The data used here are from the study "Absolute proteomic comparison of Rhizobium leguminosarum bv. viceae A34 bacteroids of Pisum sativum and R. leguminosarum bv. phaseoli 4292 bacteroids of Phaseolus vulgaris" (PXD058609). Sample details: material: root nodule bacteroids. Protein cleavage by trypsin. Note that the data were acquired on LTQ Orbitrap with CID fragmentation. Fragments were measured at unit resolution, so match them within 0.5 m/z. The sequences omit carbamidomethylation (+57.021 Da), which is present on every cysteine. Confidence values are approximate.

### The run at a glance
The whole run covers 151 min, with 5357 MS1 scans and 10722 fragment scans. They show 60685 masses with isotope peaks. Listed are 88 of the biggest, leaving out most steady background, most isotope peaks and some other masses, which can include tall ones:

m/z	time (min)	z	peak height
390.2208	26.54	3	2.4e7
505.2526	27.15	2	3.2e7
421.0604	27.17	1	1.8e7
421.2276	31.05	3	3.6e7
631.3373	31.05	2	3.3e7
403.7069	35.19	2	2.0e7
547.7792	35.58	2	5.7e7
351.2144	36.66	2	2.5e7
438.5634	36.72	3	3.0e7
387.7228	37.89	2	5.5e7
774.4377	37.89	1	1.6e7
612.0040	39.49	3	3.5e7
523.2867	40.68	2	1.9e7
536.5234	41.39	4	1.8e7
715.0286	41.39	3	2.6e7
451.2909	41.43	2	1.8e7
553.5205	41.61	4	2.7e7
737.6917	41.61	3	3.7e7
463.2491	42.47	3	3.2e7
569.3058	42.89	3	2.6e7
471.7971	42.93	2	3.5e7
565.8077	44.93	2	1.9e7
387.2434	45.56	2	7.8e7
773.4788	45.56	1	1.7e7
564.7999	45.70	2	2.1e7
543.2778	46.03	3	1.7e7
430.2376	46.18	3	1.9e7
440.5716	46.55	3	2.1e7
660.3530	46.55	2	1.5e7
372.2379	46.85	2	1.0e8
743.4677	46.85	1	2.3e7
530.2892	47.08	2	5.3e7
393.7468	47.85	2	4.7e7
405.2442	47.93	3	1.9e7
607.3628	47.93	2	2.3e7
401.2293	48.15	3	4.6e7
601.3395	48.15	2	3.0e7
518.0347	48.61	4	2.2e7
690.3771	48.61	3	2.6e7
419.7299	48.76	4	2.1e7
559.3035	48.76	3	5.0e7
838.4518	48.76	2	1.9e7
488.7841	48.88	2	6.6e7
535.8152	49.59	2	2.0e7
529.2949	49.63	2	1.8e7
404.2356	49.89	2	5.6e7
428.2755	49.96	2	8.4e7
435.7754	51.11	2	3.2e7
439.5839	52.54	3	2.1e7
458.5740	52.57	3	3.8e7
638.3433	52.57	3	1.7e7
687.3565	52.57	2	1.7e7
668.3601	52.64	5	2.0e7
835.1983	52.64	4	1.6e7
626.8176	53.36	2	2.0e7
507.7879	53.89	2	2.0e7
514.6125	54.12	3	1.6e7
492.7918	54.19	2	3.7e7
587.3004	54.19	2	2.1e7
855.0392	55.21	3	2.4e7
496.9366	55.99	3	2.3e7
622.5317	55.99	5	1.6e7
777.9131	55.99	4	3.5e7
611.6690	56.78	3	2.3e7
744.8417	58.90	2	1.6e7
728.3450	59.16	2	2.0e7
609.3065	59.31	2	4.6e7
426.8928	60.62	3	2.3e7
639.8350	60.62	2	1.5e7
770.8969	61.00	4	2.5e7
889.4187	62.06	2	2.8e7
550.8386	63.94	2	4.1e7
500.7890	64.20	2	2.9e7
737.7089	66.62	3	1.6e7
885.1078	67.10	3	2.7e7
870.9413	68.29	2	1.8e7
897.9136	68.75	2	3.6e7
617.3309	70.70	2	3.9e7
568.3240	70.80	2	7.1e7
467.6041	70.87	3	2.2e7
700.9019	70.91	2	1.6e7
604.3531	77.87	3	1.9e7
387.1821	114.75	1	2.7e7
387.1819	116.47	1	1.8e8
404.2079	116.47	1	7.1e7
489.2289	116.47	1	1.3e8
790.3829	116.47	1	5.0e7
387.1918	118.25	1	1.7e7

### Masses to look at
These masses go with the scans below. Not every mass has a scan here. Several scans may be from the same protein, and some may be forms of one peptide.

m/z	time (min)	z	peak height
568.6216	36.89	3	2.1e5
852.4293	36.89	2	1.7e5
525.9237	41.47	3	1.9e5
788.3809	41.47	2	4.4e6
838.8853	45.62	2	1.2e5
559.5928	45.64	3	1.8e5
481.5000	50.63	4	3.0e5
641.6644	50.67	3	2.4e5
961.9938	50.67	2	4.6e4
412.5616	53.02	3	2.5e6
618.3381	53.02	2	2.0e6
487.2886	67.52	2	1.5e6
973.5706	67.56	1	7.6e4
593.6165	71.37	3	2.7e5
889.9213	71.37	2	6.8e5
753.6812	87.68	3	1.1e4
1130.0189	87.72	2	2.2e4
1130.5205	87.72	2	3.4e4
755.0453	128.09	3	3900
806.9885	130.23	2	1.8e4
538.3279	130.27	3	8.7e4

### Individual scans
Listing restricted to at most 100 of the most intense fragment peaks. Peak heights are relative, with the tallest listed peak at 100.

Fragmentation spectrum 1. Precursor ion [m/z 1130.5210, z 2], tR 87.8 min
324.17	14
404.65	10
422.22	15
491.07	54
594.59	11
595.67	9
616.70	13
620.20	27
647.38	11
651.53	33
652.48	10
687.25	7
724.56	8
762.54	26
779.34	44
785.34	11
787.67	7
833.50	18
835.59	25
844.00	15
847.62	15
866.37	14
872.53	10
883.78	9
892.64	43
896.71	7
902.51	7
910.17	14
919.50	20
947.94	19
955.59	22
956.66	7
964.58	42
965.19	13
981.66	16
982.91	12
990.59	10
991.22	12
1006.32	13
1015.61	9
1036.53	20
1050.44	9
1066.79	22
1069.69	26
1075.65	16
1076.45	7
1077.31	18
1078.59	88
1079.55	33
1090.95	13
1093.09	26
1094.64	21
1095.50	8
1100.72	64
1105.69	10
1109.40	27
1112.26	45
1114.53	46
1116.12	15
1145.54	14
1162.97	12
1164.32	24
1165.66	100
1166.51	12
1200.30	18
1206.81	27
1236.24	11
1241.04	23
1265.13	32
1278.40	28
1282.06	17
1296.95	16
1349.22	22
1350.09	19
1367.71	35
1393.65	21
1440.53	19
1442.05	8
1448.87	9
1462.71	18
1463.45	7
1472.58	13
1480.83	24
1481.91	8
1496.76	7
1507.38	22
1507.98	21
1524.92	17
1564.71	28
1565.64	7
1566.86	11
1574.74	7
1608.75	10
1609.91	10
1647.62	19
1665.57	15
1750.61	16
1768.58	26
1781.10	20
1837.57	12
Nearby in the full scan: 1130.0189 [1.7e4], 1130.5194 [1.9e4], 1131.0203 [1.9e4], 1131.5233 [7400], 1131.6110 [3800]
Candidate: FAIFDTGNDLSWLQCSPCK picked at isotope +1
Certainty: 99%
Other candidates: n/a
Source protein: Peptidase A1 domain-containing protein (PHAVU_005G045800g, V7BT32, Phaseolus vulgaris)
Marked peaks:
* 1165.66 = y9
* 1078.59 = y8
* 491.07 = y4
* 779.34 = y6
* 892.64 = y7
* 964.58 = y16++
* 1367.71 = b12
* 651.53 = y5
* 1079.55 = y8 M+1
* 1564.71 = y13
* 1480.83 = b13
* 1507.98 = y12
* 1094.64 = b10
* 1393.65 = y11
* 1462.71 = b13-H2O
* 833.50 = y14++
* 981.66 = b9
* 866.37 = b8
* 1166.51 = y9 M+1
* 594.59 = b5
* 1609.91 = b14 M+1
* 652.48 = y5 M+1
* 1608.75 = b14
* 1095.50 = b10 M+1
* 724.56 = a7
* 1481.91 = b13 M+1
* 1565.64 = y13 M+1

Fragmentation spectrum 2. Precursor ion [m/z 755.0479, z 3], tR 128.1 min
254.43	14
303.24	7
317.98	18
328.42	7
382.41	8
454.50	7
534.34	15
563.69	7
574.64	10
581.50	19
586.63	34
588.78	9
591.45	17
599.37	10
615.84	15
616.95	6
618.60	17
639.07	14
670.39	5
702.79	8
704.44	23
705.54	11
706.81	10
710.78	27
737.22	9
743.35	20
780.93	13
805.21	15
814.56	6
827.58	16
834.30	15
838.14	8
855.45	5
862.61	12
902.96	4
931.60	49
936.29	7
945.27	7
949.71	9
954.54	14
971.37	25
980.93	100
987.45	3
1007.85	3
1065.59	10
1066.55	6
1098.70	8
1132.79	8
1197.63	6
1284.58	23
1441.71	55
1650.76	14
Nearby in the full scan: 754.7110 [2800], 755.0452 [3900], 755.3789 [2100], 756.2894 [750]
Candidate: no peptide assigned

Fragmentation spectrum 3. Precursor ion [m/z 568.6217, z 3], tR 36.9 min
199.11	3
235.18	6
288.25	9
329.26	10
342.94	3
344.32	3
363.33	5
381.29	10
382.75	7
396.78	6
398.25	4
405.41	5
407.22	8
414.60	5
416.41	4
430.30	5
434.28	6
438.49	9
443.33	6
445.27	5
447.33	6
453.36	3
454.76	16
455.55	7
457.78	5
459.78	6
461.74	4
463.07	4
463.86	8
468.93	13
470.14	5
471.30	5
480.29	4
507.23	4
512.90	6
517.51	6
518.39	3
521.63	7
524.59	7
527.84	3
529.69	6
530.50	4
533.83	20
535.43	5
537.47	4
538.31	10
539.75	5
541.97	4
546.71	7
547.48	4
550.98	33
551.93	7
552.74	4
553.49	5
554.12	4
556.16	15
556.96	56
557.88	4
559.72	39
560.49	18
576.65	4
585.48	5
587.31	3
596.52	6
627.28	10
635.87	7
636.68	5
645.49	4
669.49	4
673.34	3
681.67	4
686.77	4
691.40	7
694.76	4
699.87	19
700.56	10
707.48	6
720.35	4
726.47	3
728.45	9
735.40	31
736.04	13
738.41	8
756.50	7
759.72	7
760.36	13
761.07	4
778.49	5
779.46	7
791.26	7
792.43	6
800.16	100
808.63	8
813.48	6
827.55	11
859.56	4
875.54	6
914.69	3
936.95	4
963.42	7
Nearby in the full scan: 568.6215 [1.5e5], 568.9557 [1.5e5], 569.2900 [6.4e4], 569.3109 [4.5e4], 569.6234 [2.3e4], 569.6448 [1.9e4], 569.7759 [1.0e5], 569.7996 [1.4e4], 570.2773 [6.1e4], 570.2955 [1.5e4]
Candidate: KNTPSAEVVDQTKAES
Certainty: 95%
Other candidates: n/a
Source protein: DUF1508 domain-containing protein (A4U53_05555, A0A179BHJ1)
Marked peaks:
* 800.16 = b15++
* 735.40 = b14++
* 533.83 = b15+++
* 699.87 = b13++
* 454.76 = b9-H2O++
* 760.36 = y7-H2O
* 827.55 = b8
* 627.28 = b12-NH3++ or b12-H2O++
* 288.25 = y3-H2O
* 728.45 = b7
* 463.86 = b9++
* 235.18 = y2
* 434.28 = y4
* 778.49 = y7
* 344.32 = b3

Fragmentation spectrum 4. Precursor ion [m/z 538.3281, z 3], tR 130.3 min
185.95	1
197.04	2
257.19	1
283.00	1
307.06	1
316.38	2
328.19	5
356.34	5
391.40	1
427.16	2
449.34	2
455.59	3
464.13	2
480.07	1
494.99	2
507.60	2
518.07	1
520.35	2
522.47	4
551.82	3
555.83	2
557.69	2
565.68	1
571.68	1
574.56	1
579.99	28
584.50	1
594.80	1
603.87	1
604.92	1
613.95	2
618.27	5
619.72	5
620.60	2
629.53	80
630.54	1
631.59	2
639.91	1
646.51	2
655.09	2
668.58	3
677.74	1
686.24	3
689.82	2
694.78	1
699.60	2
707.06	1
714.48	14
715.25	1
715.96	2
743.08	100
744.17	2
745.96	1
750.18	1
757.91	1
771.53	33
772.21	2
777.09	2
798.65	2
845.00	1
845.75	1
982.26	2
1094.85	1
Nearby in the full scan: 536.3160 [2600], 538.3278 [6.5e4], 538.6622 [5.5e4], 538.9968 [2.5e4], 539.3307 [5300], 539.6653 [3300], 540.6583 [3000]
Candidate: AGGGLVTVIITGKGELK
Certainty: 99%
Other candidates: n/a
Source protein: Nucleoid-associated protein GUK36_12410 (GUK36_12410, A0A6P0DAY0)
Marked peaks:
* 743.08 = y15++
* 629.53 = y12++
* 771.53 = y16++
* 579.99 = y11++
* 714.48 = y14++ or y7-H2O
* 356.34 = b5
* 686.24 = y13++
* 668.58 = b15-H2O++
* 455.59 = b6

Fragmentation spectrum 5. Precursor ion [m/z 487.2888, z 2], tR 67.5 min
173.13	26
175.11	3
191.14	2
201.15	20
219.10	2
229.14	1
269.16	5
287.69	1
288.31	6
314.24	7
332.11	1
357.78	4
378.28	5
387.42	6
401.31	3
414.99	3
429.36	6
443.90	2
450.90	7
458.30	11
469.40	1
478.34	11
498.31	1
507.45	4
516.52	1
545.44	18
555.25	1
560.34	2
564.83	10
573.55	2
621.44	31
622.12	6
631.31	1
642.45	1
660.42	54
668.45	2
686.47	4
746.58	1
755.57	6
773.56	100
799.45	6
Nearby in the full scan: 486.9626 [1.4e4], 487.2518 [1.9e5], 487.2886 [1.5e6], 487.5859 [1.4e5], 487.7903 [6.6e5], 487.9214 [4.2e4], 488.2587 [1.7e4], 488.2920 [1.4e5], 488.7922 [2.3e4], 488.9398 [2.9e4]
Candidate: SLLDSGLIR
Certainty: 99%
Other candidates: n/a
Source protein: Aldo/keto reductase (DLJ82_3451, A0A2Z4YKU5)
Marked peaks:
* 773.56 = y7
* 660.42 = y6
* 173.13 = a2
* 201.15 = b2
* 545.44 = y5
* 478.34 = precursor-H2O++
* 458.30 = y4
* 314.24 = b3
* 288.31 = y2
* 799.45 = b8
* 755.57 = y7-H2O
* 429.36 = b4
* 387.42 = y7++
* 686.47 = b7
* 175.11 = y1
* 401.31 = y3
* 668.45 = b7-H2O

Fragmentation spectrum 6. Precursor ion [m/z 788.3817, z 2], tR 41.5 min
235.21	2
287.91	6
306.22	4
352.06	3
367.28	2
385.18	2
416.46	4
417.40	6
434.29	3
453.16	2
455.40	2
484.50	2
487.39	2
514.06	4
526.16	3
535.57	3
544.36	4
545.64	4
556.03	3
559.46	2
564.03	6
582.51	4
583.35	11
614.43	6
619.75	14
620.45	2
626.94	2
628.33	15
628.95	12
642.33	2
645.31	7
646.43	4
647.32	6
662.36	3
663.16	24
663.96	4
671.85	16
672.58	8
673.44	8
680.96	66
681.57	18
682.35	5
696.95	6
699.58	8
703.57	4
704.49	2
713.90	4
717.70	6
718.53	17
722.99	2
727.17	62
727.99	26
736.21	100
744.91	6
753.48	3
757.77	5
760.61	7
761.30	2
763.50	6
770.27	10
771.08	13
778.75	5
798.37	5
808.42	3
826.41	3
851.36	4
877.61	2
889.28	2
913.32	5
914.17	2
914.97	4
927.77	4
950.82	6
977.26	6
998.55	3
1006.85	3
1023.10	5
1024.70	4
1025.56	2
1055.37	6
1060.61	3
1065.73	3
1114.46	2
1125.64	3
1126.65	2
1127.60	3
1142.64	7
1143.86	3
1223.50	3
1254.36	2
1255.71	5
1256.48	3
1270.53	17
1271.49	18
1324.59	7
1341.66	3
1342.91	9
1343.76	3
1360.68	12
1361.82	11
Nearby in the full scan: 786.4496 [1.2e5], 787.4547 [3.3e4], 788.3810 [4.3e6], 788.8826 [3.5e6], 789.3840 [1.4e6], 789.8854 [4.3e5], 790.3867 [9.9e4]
Against scan 3, the neutral mass is about 128.09 Da lighter. Recurring here: that scan's y2 and y4. Moved by the same mass, divided by the ion's charge: that scan's b15++ to 736.21 (b14++ here).
Candidate: NTPSAEVVDQTKAES
Certainty: 99%
Other candidates: n/a
Source protein: DUF1508 domain-containing protein (A4U53_05555, A0A179BHJ1)
Marked peaks:
* 736.21 = b14++
* 680.96 = y13++
* 663.16 = y6
* 1270.53 = b12
* 1360.68 = y13
* 1361.82 = y13 M+1
* 583.35 = b6-NH3
* 1324.59 = b13-NH3
* 645.31 = y6-H2O
* 1142.64 = b11
* 913.32 = b9
* 798.37 = b8
* 663.96 = y6 M+1
* 306.22 = y3
* 434.29 = y4
* 1341.66 = b13
* 761.30 = y7-NH3
* 453.16 = b5-H2O
* 235.21 = y2
* 914.17 = b9 M+1

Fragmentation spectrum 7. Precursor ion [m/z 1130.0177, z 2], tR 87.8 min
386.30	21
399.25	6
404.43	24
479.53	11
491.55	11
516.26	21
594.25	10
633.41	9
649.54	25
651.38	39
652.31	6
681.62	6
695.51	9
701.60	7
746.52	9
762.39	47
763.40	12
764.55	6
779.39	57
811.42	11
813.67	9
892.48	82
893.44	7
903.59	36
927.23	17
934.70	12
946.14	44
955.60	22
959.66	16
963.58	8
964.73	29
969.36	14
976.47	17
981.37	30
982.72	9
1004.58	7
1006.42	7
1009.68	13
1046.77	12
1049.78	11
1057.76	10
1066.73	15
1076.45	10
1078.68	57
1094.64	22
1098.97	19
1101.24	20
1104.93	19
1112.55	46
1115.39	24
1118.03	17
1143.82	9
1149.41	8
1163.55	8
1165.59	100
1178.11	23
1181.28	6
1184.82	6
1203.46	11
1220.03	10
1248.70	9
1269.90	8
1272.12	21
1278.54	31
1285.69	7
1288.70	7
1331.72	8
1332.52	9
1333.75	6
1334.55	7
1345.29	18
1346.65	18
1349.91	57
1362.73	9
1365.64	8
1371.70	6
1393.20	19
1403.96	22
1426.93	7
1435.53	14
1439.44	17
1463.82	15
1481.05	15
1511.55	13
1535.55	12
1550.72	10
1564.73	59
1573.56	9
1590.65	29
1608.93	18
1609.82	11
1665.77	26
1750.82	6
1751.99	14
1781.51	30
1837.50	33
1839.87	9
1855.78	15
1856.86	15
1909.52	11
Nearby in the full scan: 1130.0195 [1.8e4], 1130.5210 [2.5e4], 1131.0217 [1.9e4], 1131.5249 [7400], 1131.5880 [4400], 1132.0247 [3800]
Candidate: FAIFDTGNDLSWLQCSPCK
Certainty: 99%
Other candidates: n/a
Source protein: Peptidase A1 domain-containing protein (PHAVU_005G045800g, V7BT32, Phaseolus vulgaris)
Marked peaks:
* 1165.59 = y9
* 892.48 = y7
* 1564.73 = y13
* 1078.68 = y8
* 779.39 = y6
* 762.39 = y6-NH3
* 651.38 = y5
* 1278.54 = y10
* 981.37 = b9
* 964.73 = y16++
* 1665.77 = y14
* 404.43 = y3
* 1094.64 = b10
* 386.30 = y3-H2O
* 1608.93 = b14
* 1855.78 = b16
* 1856.86 = b16 M+1
* 1463.82 = b13-NH3
* 763.40 = y6-NH3 M+1
* 479.53 = b4
* 491.55 = y4
* 1609.82 = b14 M+1
* 594.25 = b5
* 1076.45 = b10-H2O
* 695.51 = b6
* 633.41 = y5-H2O
* 963.58 = b9-H2O
* 1163.55 = b11-H2O
* 893.44 = y7 M+1
* 652.31 = y5 M+1
* 1750.82 = b15-H2O

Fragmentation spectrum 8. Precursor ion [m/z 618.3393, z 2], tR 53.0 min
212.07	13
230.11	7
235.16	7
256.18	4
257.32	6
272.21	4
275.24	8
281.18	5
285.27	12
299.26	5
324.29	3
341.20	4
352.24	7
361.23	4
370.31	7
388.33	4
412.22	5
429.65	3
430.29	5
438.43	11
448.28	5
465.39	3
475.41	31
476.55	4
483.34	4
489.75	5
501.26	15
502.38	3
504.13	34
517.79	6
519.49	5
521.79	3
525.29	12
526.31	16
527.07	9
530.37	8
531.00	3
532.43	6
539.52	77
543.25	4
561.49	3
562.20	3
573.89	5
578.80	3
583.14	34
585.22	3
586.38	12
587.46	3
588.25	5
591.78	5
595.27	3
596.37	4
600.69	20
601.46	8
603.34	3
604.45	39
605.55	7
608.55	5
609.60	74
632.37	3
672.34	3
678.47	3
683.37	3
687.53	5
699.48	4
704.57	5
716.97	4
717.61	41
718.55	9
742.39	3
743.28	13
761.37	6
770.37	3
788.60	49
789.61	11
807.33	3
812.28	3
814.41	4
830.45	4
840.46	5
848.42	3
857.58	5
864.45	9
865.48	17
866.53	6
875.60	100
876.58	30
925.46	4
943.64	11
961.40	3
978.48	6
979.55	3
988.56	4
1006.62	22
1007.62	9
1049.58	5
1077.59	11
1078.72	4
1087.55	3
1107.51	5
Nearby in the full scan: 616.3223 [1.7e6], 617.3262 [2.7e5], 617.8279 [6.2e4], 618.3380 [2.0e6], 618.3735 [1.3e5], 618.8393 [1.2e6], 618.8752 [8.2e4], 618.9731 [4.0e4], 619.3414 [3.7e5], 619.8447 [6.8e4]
Candidate: ASAMSAIESIKK
Certainty: 99%
Other candidates: n/a
Source protein: DUF1508 domain-containing protein (A4U53_05555, A0A179BHJ1)
Marked peaks:
* 875.60 = y8
* 539.52 = y10++
* 609.60 = precursor-H2O++
* 788.60 = y7
* 717.61 = y6
* 604.45 = y5
* 504.13 = y9++
* 583.14 = y11++
* 475.41 = y4
* 876.58 = y8 M+1
* 1006.62 = y9
* 501.26 = b6-H2O
* 212.07 = b3-H2O
* 586.38 = y5-H2O
* 789.61 = y7 M+1
* 943.64 = b10-H2O
* 1077.59 = y10
* 438.43 = y8++
* 1007.62 = y9 M+1
* 718.55 = y6 M+1
* 275.24 = y2
* 605.55 = y5 M+1
* 230.11 = b3
* 370.31 = y3-H2O
* 257.32 = y2-H2O
* 761.37 = b8
* 857.58 = y8-H2O
* 448.28 = b5
* 430.29 = b5-H2O
* 476.55 = y4 M+1
* 1078.72 = y10 M+1
* 388.33 = y3
* 361.23 = b4
* 830.45 = b9-H2O
* 699.48 = y6-H2O
* 632.37 = b7
* 848.42 = b9
* 502.38 = b6-H2O M+1

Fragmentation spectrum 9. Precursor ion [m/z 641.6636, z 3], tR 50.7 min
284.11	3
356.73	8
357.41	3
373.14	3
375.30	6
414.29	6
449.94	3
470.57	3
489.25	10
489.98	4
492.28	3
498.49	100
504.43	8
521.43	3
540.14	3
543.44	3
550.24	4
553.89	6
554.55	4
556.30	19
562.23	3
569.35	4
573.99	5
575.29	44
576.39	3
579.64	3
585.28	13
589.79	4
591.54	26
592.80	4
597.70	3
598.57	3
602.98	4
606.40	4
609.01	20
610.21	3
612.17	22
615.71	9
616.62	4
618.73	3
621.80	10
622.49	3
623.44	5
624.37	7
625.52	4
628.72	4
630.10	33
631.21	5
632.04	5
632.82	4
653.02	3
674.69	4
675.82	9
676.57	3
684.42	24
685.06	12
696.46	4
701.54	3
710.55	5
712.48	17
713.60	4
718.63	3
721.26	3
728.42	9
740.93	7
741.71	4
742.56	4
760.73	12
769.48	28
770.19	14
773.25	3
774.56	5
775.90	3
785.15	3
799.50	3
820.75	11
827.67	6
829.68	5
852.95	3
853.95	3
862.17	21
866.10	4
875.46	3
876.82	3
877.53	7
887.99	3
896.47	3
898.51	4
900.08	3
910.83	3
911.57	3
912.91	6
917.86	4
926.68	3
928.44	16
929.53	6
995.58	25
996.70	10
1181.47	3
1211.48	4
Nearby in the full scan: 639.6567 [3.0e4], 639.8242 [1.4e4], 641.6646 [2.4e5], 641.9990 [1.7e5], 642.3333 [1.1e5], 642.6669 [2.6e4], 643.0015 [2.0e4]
Candidate: VTGKGIWGEPADHAESIR
Certainty: 99%
Other candidates: n/a
Source protein: Aldo/keto reductase (DLJ82_3451, A0A2Z4YKU5)
Marked peaks:
* 498.49 = y9++
* 575.29 = y5
* 769.48 = y14++
* 591.54 = y11++
* 995.58 = y9
* 684.42 = y12++
* 862.17 = y16++
* 609.01 = y17+++
* 556.30 = b6
* 712.48 = y6
* 928.44 = b9
* 489.25 = y9-H2O++
* 996.70 = y9 M+1
* 504.43 = y4 or b10-H2O++
* 375.30 = y3
* 929.53 = b9 M+1
* 713.60 = y6 M+1
* 898.51 = y8
* 576.39 = y5 M+1
* 799.50 = b8

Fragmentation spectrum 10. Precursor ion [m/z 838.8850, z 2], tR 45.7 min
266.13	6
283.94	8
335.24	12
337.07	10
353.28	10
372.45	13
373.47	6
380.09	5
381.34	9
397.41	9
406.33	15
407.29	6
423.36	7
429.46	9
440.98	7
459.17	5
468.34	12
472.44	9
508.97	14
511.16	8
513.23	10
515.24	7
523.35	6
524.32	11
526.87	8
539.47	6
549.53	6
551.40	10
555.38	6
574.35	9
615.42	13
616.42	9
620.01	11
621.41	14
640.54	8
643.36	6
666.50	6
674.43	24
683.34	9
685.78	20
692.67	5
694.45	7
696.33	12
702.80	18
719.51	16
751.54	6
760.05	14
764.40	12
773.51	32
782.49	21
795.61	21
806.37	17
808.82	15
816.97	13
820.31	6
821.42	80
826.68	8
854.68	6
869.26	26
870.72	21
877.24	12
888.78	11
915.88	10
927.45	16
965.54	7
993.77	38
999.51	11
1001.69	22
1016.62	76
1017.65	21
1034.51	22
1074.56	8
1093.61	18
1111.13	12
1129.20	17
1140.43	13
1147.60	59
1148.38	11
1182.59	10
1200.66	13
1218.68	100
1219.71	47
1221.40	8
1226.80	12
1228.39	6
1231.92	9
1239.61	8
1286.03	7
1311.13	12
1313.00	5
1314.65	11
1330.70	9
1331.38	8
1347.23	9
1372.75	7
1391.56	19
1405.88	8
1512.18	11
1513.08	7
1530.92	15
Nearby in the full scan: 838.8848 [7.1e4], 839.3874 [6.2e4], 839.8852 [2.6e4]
Candidate: ASNGEAMFSSEGYKAK
Certainty: 99%
Other candidates: n/a
Source protein: DUF1508 domain-containing protein (A4U53_05555, A0A179BHJ1)
Marked peaks:
* 1218.68 = y11
* 1016.62 = y9
* 1147.60 = y10
* 1219.71 = y11 M+1
* 674.43 = y12++
* 1017.65 = y9 M+1
* 782.49 = y7
* 508.97 = y9++
* 760.05 = y14++
* 1200.66 = y11-H2O
* 1314.65 = b13-NH3
* 999.51 = y9-NH3
* 513.23 = b6-NH3
* 1330.70 = y12-NH3
* 574.35 = y10++
* 965.54 = b10-NH3
* 643.36 = b7-H2O
* 459.17 = b5

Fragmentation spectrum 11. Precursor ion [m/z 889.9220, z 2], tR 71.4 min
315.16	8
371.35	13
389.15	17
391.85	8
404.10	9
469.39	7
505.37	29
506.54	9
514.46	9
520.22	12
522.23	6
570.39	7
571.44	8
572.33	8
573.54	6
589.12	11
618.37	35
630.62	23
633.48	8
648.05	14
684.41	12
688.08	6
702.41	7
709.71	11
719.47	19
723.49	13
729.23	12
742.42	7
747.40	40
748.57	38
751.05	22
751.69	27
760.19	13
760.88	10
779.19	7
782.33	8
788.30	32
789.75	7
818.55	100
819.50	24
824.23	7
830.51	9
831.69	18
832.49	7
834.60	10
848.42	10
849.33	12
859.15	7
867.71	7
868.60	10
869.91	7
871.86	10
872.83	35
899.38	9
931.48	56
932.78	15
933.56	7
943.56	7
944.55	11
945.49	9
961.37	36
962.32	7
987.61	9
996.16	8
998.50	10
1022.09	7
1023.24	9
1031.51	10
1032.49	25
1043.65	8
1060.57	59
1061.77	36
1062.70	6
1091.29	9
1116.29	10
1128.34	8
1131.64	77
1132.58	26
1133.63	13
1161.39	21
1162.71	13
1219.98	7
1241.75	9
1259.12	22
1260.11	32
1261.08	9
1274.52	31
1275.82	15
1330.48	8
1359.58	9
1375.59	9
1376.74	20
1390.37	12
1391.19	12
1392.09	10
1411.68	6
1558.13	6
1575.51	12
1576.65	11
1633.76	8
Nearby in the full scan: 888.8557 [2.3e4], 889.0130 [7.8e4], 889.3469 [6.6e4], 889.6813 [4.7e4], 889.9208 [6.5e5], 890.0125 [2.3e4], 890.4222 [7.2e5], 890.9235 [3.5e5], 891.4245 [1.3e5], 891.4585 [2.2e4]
Candidate: MEQMQAEIAELTAEGK
Certainty: 99%
Other candidates: n/a
Source protein: Nucleoid-associated protein GUK36_12410 (GUK36_12410, A0A6P0DAY0)
Marked peaks:
* 818.55 = y8
* 1131.64 = y11
* 1060.57 = y10
* 931.48 = y9
* 747.40 = y7
* 1061.77 = y10 M+1
* 961.37 = b8
* 618.37 = y6
* 1274.52 = b11
* 505.37 = y5
* 1132.58 = y11 M+1
* 1032.49 = b9
* 819.50 = y8 M+1
* 630.62 = y12++
* 1161.39 = b10
* 719.47 = b6
* 389.15 = b3
* 648.05 = b5
* 760.19 = y14++
* 520.22 = b4
* 848.42 = b7
* 506.54 = y5 M+1
* 1375.59 = b12
* 1241.75 = y12-H2O
* 404.10 = y4
* 315.16 = y3-H2O
* 943.56 = b8-H2O
* 702.41 = b6-NH3
* 962.32 = b8 M+1

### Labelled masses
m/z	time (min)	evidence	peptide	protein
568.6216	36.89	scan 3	KNTPSAEVVDQTKAES	DUF1508 domain-containing protein (A0A179BHJ1)
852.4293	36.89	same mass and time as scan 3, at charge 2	KNTPSAEVVDQTKAES	DUF1508 domain-containing protein (A0A179BHJ1)
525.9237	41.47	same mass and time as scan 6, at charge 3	NTPSAEVVDQTKAES	DUF1508 domain-containing protein (A0A179BHJ1)
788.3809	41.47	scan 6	NTPSAEVVDQTKAES	DUF1508 domain-containing protein (A0A179BHJ1)
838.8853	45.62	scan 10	ASNGEAMFSSEGYKAK	DUF1508 domain-containing protein (A0A179BHJ1)
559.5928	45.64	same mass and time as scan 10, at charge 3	ASNGEAMFSSEGYKAK	DUF1508 domain-containing protein (A0A179BHJ1)
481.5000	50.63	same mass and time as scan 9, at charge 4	VTGKGIWGEPADHAESIR	Aldo/keto reductase (A0A2Z4YKU5)
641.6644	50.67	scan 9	VTGKGIWGEPADHAESIR	Aldo/keto reductase (A0A2Z4YKU5)
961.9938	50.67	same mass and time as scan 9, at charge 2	VTGKGIWGEPADHAESIR	Aldo/keto reductase (A0A2Z4YKU5)
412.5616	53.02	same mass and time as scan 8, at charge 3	ASAMSAIESIKK	DUF1508 domain-containing protein (A0A179BHJ1)
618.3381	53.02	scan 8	ASAMSAIESIKK	DUF1508 domain-containing protein (A0A179BHJ1)
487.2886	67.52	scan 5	SLLDSGLIR	Aldo/keto reductase (A0A2Z4YKU5)
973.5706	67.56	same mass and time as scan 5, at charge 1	SLLDSGLIR	Aldo/keto reductase (A0A2Z4YKU5)
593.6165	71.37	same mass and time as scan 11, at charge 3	MEQMQAEIAELTAEGK	Nucleoid-associated protein GUK36_12410 (A0A6P0DAY0)
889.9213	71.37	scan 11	MEQMQAEIAELTAEGK	Nucleoid-associated protein GUK36_12410 (A0A6P0DAY0)
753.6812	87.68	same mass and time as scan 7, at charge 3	FAIFDTGNDLSWLQCSPCK	Peptidase A1 domain-containing protein (V7BT32)
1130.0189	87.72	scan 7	FAIFDTGNDLSWLQCSPCK	Peptidase A1 domain-containing protein (V7BT32)
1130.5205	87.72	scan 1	FAIFDTGNDLSWLQCSPCK picked at isotope +1	Peptidase A1 domain-containing protein (V7BT32)
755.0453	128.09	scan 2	unlabelled	-
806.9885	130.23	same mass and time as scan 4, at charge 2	AGGGLVTVIITGKGELK	Nucleoid-associated protein GUK36_12410 (A0A6P0DAY0)
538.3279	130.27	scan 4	AGGGLVTVIITGKGELK	Nucleoid-associated protein GUK36_12410 (A0A6P0DAY0)

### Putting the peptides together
- Scans 3, 6, 8 and 10: 4 peptides of DUF1508 domain-containing protein (A4U53_05555, A0A179BHJ1). These scans cover residues 20-62 of its 62 residues.
- Scans 4 and 11: 2 peptides of Nucleoid-associated protein GUK36_12410 (GUK36_12410, A0A6P0DAY0). These scans cover residues 18-50 of its 107 residues.
- Scans 5 and 9: 2 peptides of Aldo/keto reductase (DLJ82_3451, A0A2Z4YKU5). These scans cover residues 35-52 and 155-163 of its 298 residues.